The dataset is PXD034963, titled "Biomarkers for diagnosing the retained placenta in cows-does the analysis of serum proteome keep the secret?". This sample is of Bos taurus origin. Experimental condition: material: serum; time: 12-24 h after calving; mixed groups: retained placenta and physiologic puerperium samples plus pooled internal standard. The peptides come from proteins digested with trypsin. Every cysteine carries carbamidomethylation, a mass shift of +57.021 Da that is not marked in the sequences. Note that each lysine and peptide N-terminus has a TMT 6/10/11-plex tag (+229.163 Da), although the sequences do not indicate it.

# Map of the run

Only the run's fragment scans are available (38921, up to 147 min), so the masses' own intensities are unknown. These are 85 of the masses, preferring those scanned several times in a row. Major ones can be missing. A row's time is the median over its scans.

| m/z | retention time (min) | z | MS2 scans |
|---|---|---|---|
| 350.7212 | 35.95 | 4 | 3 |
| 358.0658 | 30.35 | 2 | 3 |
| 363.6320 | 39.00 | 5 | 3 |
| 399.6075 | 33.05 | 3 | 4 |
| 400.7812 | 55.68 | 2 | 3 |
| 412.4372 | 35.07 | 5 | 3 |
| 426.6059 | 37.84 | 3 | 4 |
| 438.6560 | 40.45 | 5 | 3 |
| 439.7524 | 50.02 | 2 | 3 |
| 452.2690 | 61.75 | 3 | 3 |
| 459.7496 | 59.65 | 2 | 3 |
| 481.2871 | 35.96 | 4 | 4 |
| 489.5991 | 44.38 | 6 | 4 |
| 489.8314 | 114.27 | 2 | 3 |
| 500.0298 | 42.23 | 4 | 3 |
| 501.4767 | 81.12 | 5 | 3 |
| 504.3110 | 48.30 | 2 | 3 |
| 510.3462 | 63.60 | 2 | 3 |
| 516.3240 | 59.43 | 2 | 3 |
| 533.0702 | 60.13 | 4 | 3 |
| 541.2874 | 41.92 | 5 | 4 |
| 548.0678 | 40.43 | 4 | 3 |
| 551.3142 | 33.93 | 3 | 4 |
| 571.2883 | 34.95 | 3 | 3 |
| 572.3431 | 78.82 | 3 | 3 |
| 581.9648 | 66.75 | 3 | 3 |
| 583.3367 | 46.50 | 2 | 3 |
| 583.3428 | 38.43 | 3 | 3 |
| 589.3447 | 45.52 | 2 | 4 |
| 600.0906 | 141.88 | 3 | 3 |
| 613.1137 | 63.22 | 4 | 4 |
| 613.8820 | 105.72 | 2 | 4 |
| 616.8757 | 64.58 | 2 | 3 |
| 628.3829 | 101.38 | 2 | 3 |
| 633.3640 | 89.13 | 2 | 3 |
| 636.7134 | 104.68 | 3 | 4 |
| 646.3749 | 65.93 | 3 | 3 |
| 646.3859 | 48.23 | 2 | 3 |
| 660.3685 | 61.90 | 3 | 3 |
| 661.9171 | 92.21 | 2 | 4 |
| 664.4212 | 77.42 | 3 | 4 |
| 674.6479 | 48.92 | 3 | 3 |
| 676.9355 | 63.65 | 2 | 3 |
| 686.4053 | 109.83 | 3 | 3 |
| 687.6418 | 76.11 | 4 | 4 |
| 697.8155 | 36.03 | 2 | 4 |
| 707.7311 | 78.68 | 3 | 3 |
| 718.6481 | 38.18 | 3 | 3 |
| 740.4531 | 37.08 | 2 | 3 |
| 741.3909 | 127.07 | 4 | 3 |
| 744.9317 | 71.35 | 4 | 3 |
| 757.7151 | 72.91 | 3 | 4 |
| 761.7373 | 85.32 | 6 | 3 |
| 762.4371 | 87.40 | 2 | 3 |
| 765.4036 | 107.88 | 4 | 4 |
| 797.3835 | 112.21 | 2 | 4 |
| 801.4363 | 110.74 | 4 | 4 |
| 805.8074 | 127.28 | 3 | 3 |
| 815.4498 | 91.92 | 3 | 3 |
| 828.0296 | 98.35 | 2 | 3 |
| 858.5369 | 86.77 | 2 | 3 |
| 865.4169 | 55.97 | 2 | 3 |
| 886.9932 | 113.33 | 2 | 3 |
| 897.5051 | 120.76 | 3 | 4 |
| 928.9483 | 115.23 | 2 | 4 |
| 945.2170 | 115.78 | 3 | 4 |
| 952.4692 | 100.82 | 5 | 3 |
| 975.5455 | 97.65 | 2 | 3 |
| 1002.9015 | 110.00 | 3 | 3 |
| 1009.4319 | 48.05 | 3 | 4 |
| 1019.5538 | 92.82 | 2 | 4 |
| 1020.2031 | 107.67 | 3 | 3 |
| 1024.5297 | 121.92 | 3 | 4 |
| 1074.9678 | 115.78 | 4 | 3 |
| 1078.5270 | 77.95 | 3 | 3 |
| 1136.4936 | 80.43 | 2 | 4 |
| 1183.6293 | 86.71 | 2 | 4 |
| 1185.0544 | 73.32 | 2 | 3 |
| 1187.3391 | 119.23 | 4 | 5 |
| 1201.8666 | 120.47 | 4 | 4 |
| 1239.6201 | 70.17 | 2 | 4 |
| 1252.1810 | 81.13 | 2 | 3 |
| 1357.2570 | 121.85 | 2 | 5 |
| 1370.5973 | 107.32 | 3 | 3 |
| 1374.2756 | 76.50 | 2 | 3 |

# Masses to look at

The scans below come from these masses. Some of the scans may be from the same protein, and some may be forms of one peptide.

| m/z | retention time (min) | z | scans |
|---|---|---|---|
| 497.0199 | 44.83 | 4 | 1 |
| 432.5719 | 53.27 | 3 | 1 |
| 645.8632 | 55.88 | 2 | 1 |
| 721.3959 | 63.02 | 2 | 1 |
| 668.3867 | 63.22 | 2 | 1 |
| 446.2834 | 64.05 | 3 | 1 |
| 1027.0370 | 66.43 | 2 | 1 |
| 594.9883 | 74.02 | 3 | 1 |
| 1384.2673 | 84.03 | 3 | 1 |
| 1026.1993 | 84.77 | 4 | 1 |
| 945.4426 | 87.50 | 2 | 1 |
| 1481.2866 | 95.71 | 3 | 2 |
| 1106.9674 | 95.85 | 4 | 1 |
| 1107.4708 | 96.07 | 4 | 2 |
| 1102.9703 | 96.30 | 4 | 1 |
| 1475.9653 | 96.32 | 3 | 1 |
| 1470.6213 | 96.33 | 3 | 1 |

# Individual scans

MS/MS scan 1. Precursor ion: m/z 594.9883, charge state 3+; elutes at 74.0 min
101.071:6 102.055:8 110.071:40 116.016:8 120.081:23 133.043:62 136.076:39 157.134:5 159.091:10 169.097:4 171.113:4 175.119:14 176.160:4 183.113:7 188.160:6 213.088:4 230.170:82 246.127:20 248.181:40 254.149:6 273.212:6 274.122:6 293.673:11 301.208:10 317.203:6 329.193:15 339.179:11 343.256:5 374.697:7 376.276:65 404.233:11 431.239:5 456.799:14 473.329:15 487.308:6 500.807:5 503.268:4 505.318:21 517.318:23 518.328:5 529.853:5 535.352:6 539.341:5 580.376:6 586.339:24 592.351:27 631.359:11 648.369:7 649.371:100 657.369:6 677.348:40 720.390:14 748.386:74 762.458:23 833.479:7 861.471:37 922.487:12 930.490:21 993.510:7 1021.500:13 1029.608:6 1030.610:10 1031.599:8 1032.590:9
Sequence: SSLCALCIGSEK
How sure: 0.99
Protein: Serotransferrin (TF, Q29443)
Fragment assignments:
* 376.28 = y_1
* 505.32 = y_2
* 592.35 = y_3
* 649.37 = y_4
* 762.46 = y_5
* 922.49 = y_6
* 317.20 = b_1
* 404.23 = b_2
* 517.32 = b_3
* 677.35 = b_4
* 748.39 = b_5
* 861.47 = b_6
* 1021.50 = b_7
* 487.31 = y_2-H2O
* 631.36 = y_4-H2O
* 720.39 = a_5
* 833.48 = a_6
* 993.51 = a_7
* 171.11 = int(IG)
* 246.13 = int(LC-CO)
* 274.12 = int(LC)
* 102.06 = imm(E)
* 133.04 = imm(C(cam))
* 230.17 = cleaved tag

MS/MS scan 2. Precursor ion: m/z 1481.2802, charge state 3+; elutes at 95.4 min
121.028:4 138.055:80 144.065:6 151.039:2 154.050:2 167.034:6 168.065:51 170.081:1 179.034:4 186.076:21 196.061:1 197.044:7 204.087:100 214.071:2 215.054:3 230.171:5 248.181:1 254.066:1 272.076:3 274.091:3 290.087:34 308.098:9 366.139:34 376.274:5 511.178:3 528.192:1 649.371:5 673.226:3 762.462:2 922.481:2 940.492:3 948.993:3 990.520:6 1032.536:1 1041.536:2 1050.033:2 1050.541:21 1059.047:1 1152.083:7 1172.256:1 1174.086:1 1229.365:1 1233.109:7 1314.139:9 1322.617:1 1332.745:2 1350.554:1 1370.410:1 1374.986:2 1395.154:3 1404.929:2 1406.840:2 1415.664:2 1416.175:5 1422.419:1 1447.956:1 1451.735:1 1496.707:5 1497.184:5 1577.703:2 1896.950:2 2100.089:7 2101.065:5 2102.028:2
Sequence: N[Glycan:HexNAc4Hex5NeuGc3]SSLCALCIGSEK via the M+1 peak
How sure: 0.90
Protein: Serotransferrin (TF, Q29443)
Fragment assignments:
* 376.27 = y_1
* 649.37 = y_4
* 762.46 = y_5
* 922.48 = y_6
* 138.06 = ox HexNAc fragment
* 144.07 = ox HexNAc fragment
* 168.07 = ox HexNAc-2H2O
* 186.08 = ox HexNAc-H2O
* 204.09 = ox HexNAc
* 290.09 = ox NeuGc-H2O
* 308.10 = ox NeuGc
* 366.14 = ox HexHexNAc
* 528.19 = ox Hex2HexNAc
* 948.99 = Y0++
* 1050.54 = Y1++
* 1152.08 = Y2++
* 1233.11 = Y3++
* 1314.14 = Y4++
* 1395.15 = Y5++
* 2100.09 = Y1
* 230.17 = cleaved tag

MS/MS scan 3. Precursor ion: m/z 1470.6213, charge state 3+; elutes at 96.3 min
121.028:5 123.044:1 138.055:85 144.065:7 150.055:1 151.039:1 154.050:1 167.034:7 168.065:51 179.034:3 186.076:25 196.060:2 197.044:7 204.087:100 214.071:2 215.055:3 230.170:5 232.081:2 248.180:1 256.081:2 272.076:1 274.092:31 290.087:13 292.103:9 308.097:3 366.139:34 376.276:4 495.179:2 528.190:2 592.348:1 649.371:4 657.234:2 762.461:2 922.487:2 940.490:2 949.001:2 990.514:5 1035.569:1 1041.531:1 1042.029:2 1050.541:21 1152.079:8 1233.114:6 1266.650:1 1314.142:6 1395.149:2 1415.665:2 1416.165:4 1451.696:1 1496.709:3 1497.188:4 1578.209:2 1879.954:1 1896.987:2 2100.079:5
Sequence: N[Glycan:HexNAc4Hex5NeuAc2NeuGc1]SSLCALCIGSEK via the M+1 peak
How sure: 0.90
Protein: Serotransferrin (TF, Q29443)
Fragment assignments:
* 376.28 = y_1
* 592.35 = y_3
* 649.37 = y_4
* 762.46 = y_5
* 922.49 = y_6
* 1035.57 = y_7
* 1266.65 = y_9
* 138.06 = ox HexNAc fragment
* 144.07 = ox HexNAc fragment
* 168.07 = ox HexNAc-2H2O
* 186.08 = ox HexNAc-H2O
* 204.09 = ox HexNAc
* 274.09 = ox NeuAc-H2O
* 290.09 = ox NeuGc-H2O
* 292.10 = ox NeuAc
* 308.10 = ox NeuGc
* 366.14 = ox HexHexNAc
* 528.19 = ox Hex2HexNAc
* 657.23 = ox HexHexNAcNeuAc
* 949.00 = Y0++
* 1050.54 = Y1++
* 1152.08 = Y2++
* 1233.11 = Y3++
* 1314.14 = Y4++
* 1395.15 = Y5++
* 1896.99 = Y0
* 2100.08 = Y1
* 230.17 = cleaved tag

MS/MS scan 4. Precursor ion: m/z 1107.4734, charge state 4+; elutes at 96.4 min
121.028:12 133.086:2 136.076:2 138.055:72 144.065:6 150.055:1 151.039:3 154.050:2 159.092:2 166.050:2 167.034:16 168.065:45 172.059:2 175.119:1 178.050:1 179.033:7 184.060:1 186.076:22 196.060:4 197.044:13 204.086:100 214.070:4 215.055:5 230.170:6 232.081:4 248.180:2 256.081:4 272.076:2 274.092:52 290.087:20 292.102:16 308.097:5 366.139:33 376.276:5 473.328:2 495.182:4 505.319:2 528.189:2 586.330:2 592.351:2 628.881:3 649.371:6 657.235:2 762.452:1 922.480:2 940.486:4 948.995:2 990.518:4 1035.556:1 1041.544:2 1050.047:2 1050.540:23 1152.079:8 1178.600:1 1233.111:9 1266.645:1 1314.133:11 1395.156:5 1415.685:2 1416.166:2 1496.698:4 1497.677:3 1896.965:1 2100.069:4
Sequence: N[Glycan:HexNAc4Hex5NeuAc1NeuGc2]SSLCALCIGSEK via the M+2 peak
How sure: 0.90
Protein: Serotransferrin (TF, Q29443)
Fragment assignments:
* 376.28 = y_1
* 505.32 = y_2
* 592.35 = y_3
* 649.37 = y_4
* 762.45 = y_5
* 922.48 = y_6
* 1035.56 = y_7
* 1266.65 = y_9
* 138.06 = ox HexNAc fragment
* 144.07 = ox HexNAc fragment
* 168.07 = ox HexNAc-2H2O
* 186.08 = ox HexNAc-H2O
* 204.09 = ox HexNAc
* 274.09 = ox NeuAc-H2O
* 290.09 = ox NeuGc-H2O
* 292.10 = ox NeuAc
* 308.10 = ox NeuGc
* 366.14 = ox HexHexNAc
* 528.19 = ox Hex2HexNAc
* 657.24 = ox HexHexNAcNeuAc
* 949.00 = Y0++
* 1050.54 = Y1++
* 1152.08 = Y2++
* 1233.11 = Y3++
* 1314.13 = Y4++
* 1395.16 = Y5++
* 1896.97 = Y0
* 2100.07 = Y1
* 230.17 = cleaved tag

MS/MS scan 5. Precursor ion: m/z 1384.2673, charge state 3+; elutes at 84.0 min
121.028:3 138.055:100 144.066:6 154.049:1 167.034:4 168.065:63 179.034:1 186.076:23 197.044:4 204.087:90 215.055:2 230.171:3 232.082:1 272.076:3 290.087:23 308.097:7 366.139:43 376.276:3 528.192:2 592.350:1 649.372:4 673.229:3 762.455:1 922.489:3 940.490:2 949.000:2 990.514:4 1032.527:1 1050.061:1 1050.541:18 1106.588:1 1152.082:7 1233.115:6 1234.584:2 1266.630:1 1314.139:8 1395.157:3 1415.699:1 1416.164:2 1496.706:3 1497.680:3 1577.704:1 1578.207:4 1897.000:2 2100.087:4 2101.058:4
Sequence: N[Glycan:HexNAc4Hex7NeuGc1]SSLCALCIGSEK
How sure: 0.90
Protein: Serotransferrin (TF, Q29443)
Fragment assignments:
* 376.28 = y_1
* 592.35 = y_3
* 649.37 = y_4
* 762.46 = y_5
* 922.49 = y_6
* 1266.63 = y_9
* 138.06 = ox HexNAc fragment
* 144.07 = ox HexNAc fragment
* 168.07 = ox HexNAc-2H2O
* 186.08 = ox HexNAc-H2O
* 204.09 = ox HexNAc
* 290.09 = ox NeuGc-H2O
* 308.10 = ox NeuGc
* 366.14 = ox HexHexNAc
* 528.19 = ox Hex2HexNAc
* 949.00 = Y0++
* 1050.54 = Y1++
* 1152.08 = Y2++
* 1233.12 = Y3++
* 1314.14 = Y4++
* 1395.16 = Y5++
* 1897.00 = Y0
* 2100.09 = Y1
* 230.17 = cleaved tag

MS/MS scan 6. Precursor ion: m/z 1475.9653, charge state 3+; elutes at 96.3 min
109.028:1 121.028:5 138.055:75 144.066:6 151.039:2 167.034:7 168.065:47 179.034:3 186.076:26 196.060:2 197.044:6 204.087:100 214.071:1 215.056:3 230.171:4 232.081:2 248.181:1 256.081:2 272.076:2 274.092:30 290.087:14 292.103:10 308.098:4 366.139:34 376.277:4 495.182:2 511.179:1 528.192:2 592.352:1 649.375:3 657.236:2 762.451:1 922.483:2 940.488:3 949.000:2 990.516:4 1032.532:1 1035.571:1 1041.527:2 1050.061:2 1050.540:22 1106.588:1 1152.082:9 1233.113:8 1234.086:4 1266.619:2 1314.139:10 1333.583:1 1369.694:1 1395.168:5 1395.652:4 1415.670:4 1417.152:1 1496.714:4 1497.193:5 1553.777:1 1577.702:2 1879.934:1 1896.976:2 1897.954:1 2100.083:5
Sequence: N[Glycan:HexNAc4Hex5NeuAc1NeuGc2]SSLCALCIGSEK via the M+1 peak
How sure: 0.90
Protein: Serotransferrin (TF, Q29443)
Fragment assignments:
* 376.28 = y_1
* 592.35 = y_3
* 649.38 = y_4
* 762.45 = y_5
* 922.48 = y_6
* 1035.57 = y_7
* 1106.59 = y_8
* 1266.62 = y_9
* 1553.78 = y_12
* 138.06 = ox HexNAc fragment
* 144.07 = ox HexNAc fragment
* 168.07 = ox HexNAc-2H2O
* 186.08 = ox HexNAc-H2O
* 204.09 = ox HexNAc
* 274.09 = ox NeuAc-H2O
* 290.09 = ox NeuGc-H2O
* 292.10 = ox NeuAc
* 308.10 = ox NeuGc
* 366.14 = ox HexHexNAc
* 528.19 = ox Hex2HexNAc
* 657.24 = ox HexHexNAcNeuAc
* 949.00 = Y0++
* 1050.54 = Y1++
* 1152.08 = Y2++
* 1233.11 = Y3++
* 1314.14 = Y4++
* 1395.17 = Y5++
* 1896.98 = Y0
* 2100.08 = Y1
* 230.17 = cleaved tag

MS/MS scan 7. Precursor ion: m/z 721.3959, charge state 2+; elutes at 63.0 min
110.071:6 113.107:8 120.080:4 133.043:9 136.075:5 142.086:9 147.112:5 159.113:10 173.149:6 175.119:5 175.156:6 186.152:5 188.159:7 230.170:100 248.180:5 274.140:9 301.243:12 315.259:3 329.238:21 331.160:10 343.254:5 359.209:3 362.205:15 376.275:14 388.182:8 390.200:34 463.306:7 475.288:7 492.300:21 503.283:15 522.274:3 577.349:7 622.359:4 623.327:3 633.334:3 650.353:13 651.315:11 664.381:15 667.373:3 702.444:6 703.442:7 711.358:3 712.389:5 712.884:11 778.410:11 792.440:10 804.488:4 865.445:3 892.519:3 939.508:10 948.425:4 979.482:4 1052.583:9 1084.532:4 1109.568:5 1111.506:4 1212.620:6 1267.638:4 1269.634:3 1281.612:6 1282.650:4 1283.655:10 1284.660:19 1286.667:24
Sequence: CLFQSNSK
How sure: 0.99
Protein: Serotransferrin (TF, Q29443)
Fragment assignments:
* 376.28 = y_1
* 463.31 = y_2
* 577.35 = y_3
* 664.38 = y_4
* 792.44 = y_5
* 939.51 = y_6
* 1052.58 = y_7
* 390.20 = b_1
* 503.28 = b_2
* 650.35 = b_3
* 778.41 = b_4
* 865.45 = b_5
* 979.48 = b_6
* 362.21 = a_1
* 475.29 = a_2
* 622.36 = a_3
* 712.39 = precursor-H2O++
* 712.88 = precursor-NH3++
* 120.08 = imm(F)
* 133.04 = imm(C(cam))
* 230.17 = cleaved tag

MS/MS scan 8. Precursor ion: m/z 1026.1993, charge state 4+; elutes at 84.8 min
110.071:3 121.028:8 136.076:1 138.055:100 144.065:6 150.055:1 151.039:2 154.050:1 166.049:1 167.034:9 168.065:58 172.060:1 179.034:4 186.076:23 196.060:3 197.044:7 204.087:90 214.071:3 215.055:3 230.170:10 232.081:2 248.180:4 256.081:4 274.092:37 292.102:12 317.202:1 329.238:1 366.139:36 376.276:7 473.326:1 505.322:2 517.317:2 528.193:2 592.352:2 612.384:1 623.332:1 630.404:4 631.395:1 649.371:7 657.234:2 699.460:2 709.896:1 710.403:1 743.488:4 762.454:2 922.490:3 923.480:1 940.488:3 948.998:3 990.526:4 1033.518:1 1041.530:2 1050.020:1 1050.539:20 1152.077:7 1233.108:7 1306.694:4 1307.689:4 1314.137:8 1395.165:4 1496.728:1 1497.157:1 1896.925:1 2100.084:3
Sequence: N[Glycan:HexNAc4Hex5NeuAc2]SSLCALCIGSEK
How sure: 0.90
Protein: Serotransferrin (TF, Q29443)
Fragment assignments:
* 376.28 = y_1
* 505.32 = y_2
* 592.35 = y_3
* 649.37 = y_4
* 762.45 = y_5
* 922.49 = y_6
* 138.06 = ox HexNAc fragment
* 144.07 = ox HexNAc fragment
* 168.07 = ox HexNAc-2H2O
* 186.08 = ox HexNAc-H2O
* 204.09 = ox HexNAc
* 274.09 = ox NeuAc-H2O
* 292.10 = ox NeuAc
* 366.14 = ox HexHexNAc
* 528.19 = ox Hex2HexNAc
* 657.23 = ox HexHexNAcNeuAc
* 949.00 = Y0++
* 1050.54 = Y1++
* 1152.08 = Y2++
* 1233.11 = Y3++
* 1314.14 = Y4++
* 1395.17 = Y5++
* 2100.08 = Y1
* 230.17 = cleaved tag

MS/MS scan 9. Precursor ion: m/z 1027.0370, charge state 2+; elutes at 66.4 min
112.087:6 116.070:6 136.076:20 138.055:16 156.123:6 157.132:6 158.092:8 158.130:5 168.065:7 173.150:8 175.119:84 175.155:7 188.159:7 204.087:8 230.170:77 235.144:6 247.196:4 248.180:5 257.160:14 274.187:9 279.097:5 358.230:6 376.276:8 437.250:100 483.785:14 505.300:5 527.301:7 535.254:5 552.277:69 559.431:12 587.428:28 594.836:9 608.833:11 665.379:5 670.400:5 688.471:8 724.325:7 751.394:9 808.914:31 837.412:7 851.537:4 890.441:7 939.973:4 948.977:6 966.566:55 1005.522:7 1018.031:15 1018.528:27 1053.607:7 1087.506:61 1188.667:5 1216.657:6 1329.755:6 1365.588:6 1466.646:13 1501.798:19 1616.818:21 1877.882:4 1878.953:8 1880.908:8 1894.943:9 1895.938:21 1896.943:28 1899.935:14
Sequence: KTYDSYLGDDYVR
How sure: 0.99
Protein: Serotransferrin (TF, Q29443)
Fragment assignments:
* 175.12 = y_1
* 274.19 = y_2
* 437.25 = y_3
* 552.28 = y_4
* 724.33 = y_6
* 837.41 = y_7
* 1087.51 = y_9
* 1365.59 = y_11
* 1466.65 = y_12
* 587.43 = b_1
* 688.47 = b_2
* 851.54 = b_3
* 966.57 = b_4
* 1053.61 = b_5
* 1216.66 = b_6
* 608.83 = b_6++
* 1329.76 = b_7
* 665.38 = b_7++
* 1501.80 = b_9
* 751.39 = b_9++
* 1616.82 = b_10
* 808.91 = b_10++
* 890.44 = b_11++
* 1878.95 = b_12
* 939.97 = b_12++
* 158.09 = y_1-NH3
* 257.16 = y_2-NH3
* 535.25 = y_4-NH3
* 559.43 = a_1
* 1188.67 = a_6
* 1018.03 = precursor-H2O++
* 1018.53 = precursor-NH3++
* 279.10 = int(YD)
* 112.09 = imm(R-NH3)
* 136.08 = imm(Y)
* 230.17 = cleaved tag

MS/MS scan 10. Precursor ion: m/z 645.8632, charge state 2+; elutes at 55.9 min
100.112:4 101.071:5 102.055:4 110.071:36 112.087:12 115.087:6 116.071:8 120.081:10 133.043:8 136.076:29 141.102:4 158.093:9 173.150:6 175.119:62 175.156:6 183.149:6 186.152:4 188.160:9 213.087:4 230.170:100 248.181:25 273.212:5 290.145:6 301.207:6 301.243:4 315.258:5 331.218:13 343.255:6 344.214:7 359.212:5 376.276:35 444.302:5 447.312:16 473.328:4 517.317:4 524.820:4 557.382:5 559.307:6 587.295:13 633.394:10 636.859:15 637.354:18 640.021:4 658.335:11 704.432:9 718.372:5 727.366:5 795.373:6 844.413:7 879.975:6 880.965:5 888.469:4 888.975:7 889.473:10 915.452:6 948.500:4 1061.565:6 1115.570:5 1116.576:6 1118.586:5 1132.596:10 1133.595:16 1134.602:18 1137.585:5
Sequence: NNEAWAK
How sure: 0.95
Protein: Serotransferrin (TF, Q29443)
Fragment assignments:
* 376.28 = y_1
* 447.31 = y_2
* 633.39 = y_3
* 704.43 = y_4
* 344.21 = b_1
* 587.30 = b_3
* 658.34 = b_4
* 844.41 = b_5
* 915.45 = b_6
* 559.31 = a_3
* 636.86 = precursor-H2O++
* 637.35 = precursor-NH3++
* 102.06 = imm(E)
* 230.17 = cleaved tag

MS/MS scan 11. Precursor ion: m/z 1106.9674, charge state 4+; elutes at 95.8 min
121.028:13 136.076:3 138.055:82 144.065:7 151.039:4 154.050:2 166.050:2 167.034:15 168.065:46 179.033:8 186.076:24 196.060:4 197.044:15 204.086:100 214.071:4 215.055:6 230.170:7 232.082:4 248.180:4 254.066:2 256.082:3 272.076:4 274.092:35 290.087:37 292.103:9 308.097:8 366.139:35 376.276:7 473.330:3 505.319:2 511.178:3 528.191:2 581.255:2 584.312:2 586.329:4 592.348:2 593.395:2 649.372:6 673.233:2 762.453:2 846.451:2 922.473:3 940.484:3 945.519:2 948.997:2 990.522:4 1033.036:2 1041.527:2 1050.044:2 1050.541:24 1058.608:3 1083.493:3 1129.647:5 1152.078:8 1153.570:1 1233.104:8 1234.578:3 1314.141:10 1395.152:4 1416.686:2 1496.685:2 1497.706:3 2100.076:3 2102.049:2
Sequence: N[Glycan:HexNAc4Hex5NeuAc1NeuGc2]SSLCALCIGSEK
How sure: 0.90
Protein: Serotransferrin (TF, Q29443)
Fragment assignments:
* 376.28 = y_1
* 505.32 = y_2
* 592.35 = y_3
* 649.37 = y_4
* 762.45 = y_5
* 922.47 = y_6
* 138.06 = ox HexNAc fragment
* 144.07 = ox HexNAc fragment
* 168.07 = ox HexNAc-2H2O
* 186.08 = ox HexNAc-H2O
* 204.09 = ox HexNAc
* 274.09 = ox NeuAc-H2O
* 290.09 = ox NeuGc-H2O
* 292.10 = ox NeuAc
* 308.10 = ox NeuGc
* 366.14 = ox HexHexNAc
* 528.19 = ox Hex2HexNAc
* 949.00 = Y0++
* 1050.54 = Y1++
* 1152.08 = Y2++
* 1233.10 = Y3++
* 1314.14 = Y4++
* 1395.15 = Y5++
* 2100.08 = Y1
* 230.17 = cleaved tag

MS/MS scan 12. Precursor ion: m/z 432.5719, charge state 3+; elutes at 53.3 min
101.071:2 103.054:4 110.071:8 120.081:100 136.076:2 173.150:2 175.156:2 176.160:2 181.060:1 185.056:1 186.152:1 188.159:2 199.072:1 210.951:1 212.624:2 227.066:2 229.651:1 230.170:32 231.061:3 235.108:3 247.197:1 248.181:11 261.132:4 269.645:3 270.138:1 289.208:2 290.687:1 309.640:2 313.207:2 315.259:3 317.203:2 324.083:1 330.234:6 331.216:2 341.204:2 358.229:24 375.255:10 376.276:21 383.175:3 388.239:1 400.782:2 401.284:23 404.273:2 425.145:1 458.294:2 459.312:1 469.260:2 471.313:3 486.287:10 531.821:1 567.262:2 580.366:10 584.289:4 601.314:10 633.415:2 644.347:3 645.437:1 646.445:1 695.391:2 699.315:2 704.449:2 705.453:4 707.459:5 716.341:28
Sequence: QQDDFGK
How sure: 0.98
Protein: Serotransferrin (TF, Q29443)
Fragment assignments:
* 376.28 = y_1
* 580.37 = y_3
* 290.69 = y_3++
* 695.39 = y_4
* 358.23 = b_1
* 486.29 = b_2
* 601.31 = b_3
* 716.34 = b_4
* 469.26 = b_2-NH3
* 584.29 = b_3-NH3
* 699.32 = b_4-NH3
* 330.23 = a_1
* 458.29 = a_2
* 231.06 = int(DD)
* 101.07 = imm(Q)
* 120.08 = imm(F)
* 230.17 = cleaved tag

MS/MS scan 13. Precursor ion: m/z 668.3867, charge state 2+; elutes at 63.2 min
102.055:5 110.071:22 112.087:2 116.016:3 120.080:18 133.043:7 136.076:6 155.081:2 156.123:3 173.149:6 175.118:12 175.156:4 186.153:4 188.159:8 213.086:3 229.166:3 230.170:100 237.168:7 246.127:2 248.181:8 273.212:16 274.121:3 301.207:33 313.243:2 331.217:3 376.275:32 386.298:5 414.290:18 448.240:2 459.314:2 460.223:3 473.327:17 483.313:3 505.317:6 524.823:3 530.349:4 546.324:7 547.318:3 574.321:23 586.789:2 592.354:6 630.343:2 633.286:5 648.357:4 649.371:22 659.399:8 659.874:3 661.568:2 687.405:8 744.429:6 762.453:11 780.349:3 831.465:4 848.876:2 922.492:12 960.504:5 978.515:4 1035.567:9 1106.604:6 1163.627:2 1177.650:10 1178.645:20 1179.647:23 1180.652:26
Compared with scan 1, the neutral mass is about 447.18 Da lighter. Shared peaks include scan 1's y_1, y_2, y_3, y_4, y_5 and y_6. Shifted by that mass: scan 1's b_5 to 301.21 (b_1 here), b_6 to 414.29 (b_2 here), b_7 to 574.32 (b_3 here).
Sequence: ALCIGSEK
How sure: 0.99
Protein: Serotransferrin (TF, Q29443)
Fragment assignments:
* 376.28 = y_1
* 505.32 = y_2
* 592.35 = y_3
* 649.37 = y_4
* 762.45 = y_5
* 922.49 = y_6
* 1035.57 = y_7
* 301.21 = b_1
* 414.29 = b_2
* 574.32 = b_3
* 687.41 = b_4
* 744.43 = b_5
* 831.47 = b_6
* 960.50 = b_7
* 273.21 = a_1
* 386.30 = a_2
* 546.32 = a_3
* 659.87 = precursor-NH3++
* 102.06 = imm(E)
* 133.04 = imm(C(cam))
* 230.17 = cleaved tag

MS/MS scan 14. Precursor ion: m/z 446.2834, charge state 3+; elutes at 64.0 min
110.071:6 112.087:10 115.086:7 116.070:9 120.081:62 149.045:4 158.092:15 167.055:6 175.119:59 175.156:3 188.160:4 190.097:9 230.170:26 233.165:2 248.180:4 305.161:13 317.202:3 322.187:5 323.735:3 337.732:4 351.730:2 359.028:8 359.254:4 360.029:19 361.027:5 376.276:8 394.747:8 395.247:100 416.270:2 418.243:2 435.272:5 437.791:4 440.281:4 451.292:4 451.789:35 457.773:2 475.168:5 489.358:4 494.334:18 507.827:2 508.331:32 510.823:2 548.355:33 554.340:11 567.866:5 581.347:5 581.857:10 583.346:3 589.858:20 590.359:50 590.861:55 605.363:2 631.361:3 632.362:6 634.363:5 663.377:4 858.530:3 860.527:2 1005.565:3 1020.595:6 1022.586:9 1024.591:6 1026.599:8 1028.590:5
Sequence: SKDLLFR
How sure: 0.99
Protein: Serotransferrin (TF, Q29443)
Fragment assignments:
* 175.12 = y_1
* 322.19 = y_2
* 435.27 = y_3
* 548.36 = y_4
* 663.38 = y_5
* 510.82 = y_6++
* 317.20 = b_1
* 337.73 = b_2++
* 395.25 = b_3++
* 451.79 = b_4++
* 508.33 = b_5++
* 158.09 = y_1-NH3
* 305.16 = y_2-NH3
* 418.24 = y_3-NH3
* 440.28 = precursor-H2O+++
* 112.09 = imm(R-NH3)
* 120.08 = imm(F)
* 230.17 = cleaved tag

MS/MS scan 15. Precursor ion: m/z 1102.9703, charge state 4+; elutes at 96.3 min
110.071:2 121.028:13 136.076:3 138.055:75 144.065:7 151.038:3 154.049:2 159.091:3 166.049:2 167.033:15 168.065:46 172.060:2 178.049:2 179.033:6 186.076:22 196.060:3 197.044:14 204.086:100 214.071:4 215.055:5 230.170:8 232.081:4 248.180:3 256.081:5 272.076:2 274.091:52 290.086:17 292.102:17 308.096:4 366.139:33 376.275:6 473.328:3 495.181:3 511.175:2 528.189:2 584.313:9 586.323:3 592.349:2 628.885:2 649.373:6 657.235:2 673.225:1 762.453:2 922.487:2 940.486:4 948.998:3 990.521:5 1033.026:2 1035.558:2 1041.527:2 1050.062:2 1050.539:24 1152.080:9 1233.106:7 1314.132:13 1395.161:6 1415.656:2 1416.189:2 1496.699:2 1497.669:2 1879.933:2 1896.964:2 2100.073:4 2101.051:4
Sequence: N[Glycan:HexNAc4Hex5NeuAc2NeuGc1]SSLCALCIGSEK
How sure: 0.90
Protein: Serotransferrin (TF, Q29443)
Fragment assignments:
* 376.28 = y_1
* 592.35 = y_3
* 649.37 = y_4
* 762.45 = y_5
* 922.49 = y_6
* 1035.56 = y_7
* 138.06 = ox HexNAc fragment
* 144.07 = ox HexNAc fragment
* 168.07 = ox HexNAc-2H2O
* 186.08 = ox HexNAc-H2O
* 204.09 = ox HexNAc
* 274.09 = ox NeuAc-H2O
* 290.09 = ox NeuGc-H2O
* 292.10 = ox NeuAc
* 308.10 = ox NeuGc
* 366.14 = ox HexHexNAc
* 528.19 = ox Hex2HexNAc
* 657.24 = ox HexHexNAcNeuAc
* 949.00 = Y0++
* 1050.54 = Y1++
* 1152.08 = Y2++
* 1233.11 = Y3++
* 1314.13 = Y4++
* 1395.16 = Y5++
* 2100.07 = Y1
* 230.17 = cleaved tag

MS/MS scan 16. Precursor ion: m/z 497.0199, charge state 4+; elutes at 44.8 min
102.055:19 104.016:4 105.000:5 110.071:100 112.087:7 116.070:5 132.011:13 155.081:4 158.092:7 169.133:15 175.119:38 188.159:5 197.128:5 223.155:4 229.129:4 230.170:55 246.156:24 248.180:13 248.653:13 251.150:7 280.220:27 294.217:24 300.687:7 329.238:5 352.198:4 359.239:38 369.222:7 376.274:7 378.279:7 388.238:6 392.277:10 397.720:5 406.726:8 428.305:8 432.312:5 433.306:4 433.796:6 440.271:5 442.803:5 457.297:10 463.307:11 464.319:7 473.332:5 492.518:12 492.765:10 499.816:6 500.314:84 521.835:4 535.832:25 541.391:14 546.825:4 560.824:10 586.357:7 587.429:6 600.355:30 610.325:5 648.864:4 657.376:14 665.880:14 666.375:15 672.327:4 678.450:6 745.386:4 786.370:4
Sequence: KPVTDAENCH[Oxidation]LAR
How sure: 0.75
Protein: Serotransferrin (TF, Q29443), if the peptide is right
Fragment assignments:
* 175.12 = y_1
* 246.16 = y_2
* 359.24 = y_3
* 672.33 = y_5
* 786.37 = y_6
* 587.43 = b_1
* 294.22 = b_1++
* 392.28 = b_3++
* 442.80 = b_4++
* 500.31 = b_5++
* 535.83 = b_6++
* 600.36 = b_7++
* 657.38 = b_8++
* 158.09 = y_1-NH3
* 229.13 = y_2-NH3
* 433.80 = b_4-H2O++
* 648.86 = b_8-NH3++
* 492.52 = precursor-H2O++++
* 492.77 = precursor-NH3++++
* 169.13 = int(PV-CO)
* 197.13 = int(PV)
* 102.06 = imm(E)
* 110.07 = imm(H)
* 112.09 = imm(R-NH3)
* 230.17 = cleaved tag

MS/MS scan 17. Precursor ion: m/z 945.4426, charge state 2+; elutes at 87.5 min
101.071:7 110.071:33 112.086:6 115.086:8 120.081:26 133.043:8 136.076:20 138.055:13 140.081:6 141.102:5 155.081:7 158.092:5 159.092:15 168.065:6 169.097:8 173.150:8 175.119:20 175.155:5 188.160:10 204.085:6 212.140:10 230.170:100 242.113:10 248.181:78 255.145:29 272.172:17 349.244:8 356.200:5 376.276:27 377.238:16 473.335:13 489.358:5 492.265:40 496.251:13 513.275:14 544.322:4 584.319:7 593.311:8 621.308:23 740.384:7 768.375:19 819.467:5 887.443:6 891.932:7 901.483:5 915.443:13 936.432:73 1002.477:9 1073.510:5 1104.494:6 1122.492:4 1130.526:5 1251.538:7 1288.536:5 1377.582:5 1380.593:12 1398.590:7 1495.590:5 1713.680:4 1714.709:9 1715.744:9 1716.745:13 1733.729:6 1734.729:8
Sequence: none found

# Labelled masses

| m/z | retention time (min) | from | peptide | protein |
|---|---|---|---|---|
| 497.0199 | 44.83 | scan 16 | KPVTDAENCH[Oxidation]LAR (uncertain) | TF, if the peptide is right |
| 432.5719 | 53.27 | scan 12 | QQDDFGK | TF |
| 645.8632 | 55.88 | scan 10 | NNEAWAK | TF |
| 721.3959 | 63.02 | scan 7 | CLFQSNSK | TF |
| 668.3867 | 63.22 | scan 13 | ALCIGSEK | TF |
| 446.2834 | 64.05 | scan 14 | SKDLLFR | TF |
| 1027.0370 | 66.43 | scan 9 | KTYDSYLGDDYVR | TF |
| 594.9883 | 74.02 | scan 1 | SSLCALCIGSEK | TF |
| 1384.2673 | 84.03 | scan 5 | N[Glycan:HexNAc4Hex7NeuGc1]SSLCALCIGSEK | TF |
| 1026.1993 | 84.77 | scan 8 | N[Glycan:HexNAc4Hex5NeuAc2]SSLCALCIGSEK | TF |
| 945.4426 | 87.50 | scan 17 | unknown | - |
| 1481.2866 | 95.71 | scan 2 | N[Glycan:HexNAc4Hex5NeuGc3]SSLCALCIGSEK via the M+1 peak | TF |
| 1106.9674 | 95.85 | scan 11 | N[Glycan:HexNAc4Hex5NeuAc1NeuGc2]SSLCALCIGSEK | TF |
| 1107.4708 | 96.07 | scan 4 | N[Glycan:HexNAc4Hex5NeuAc1NeuGc2]SSLCALCIGSEK via the M+2 peak | TF |
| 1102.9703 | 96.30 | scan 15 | N[Glycan:HexNAc4Hex5NeuAc2NeuGc1]SSLCALCIGSEK | TF |
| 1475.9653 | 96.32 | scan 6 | N[Glycan:HexNAc4Hex5NeuAc1NeuGc2]SSLCALCIGSEK via the M+1 peak | TF |
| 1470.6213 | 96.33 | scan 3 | N[Glycan:HexNAc4Hex5NeuAc2NeuGc1]SSLCALCIGSEK via the M+1 peak | TF |

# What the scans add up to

- Scans 1, 2, 3, 4, 5, 6, 7, 8, 9, 10, 11, 12, 13, 14 and 15: 8 peptides of Serotransferrin (TF, Q29443). These scans cover residues 514-526, 572-578, 630-636, 646-658 and 670-682 of its 704 residues. Scan 16 may belong here too.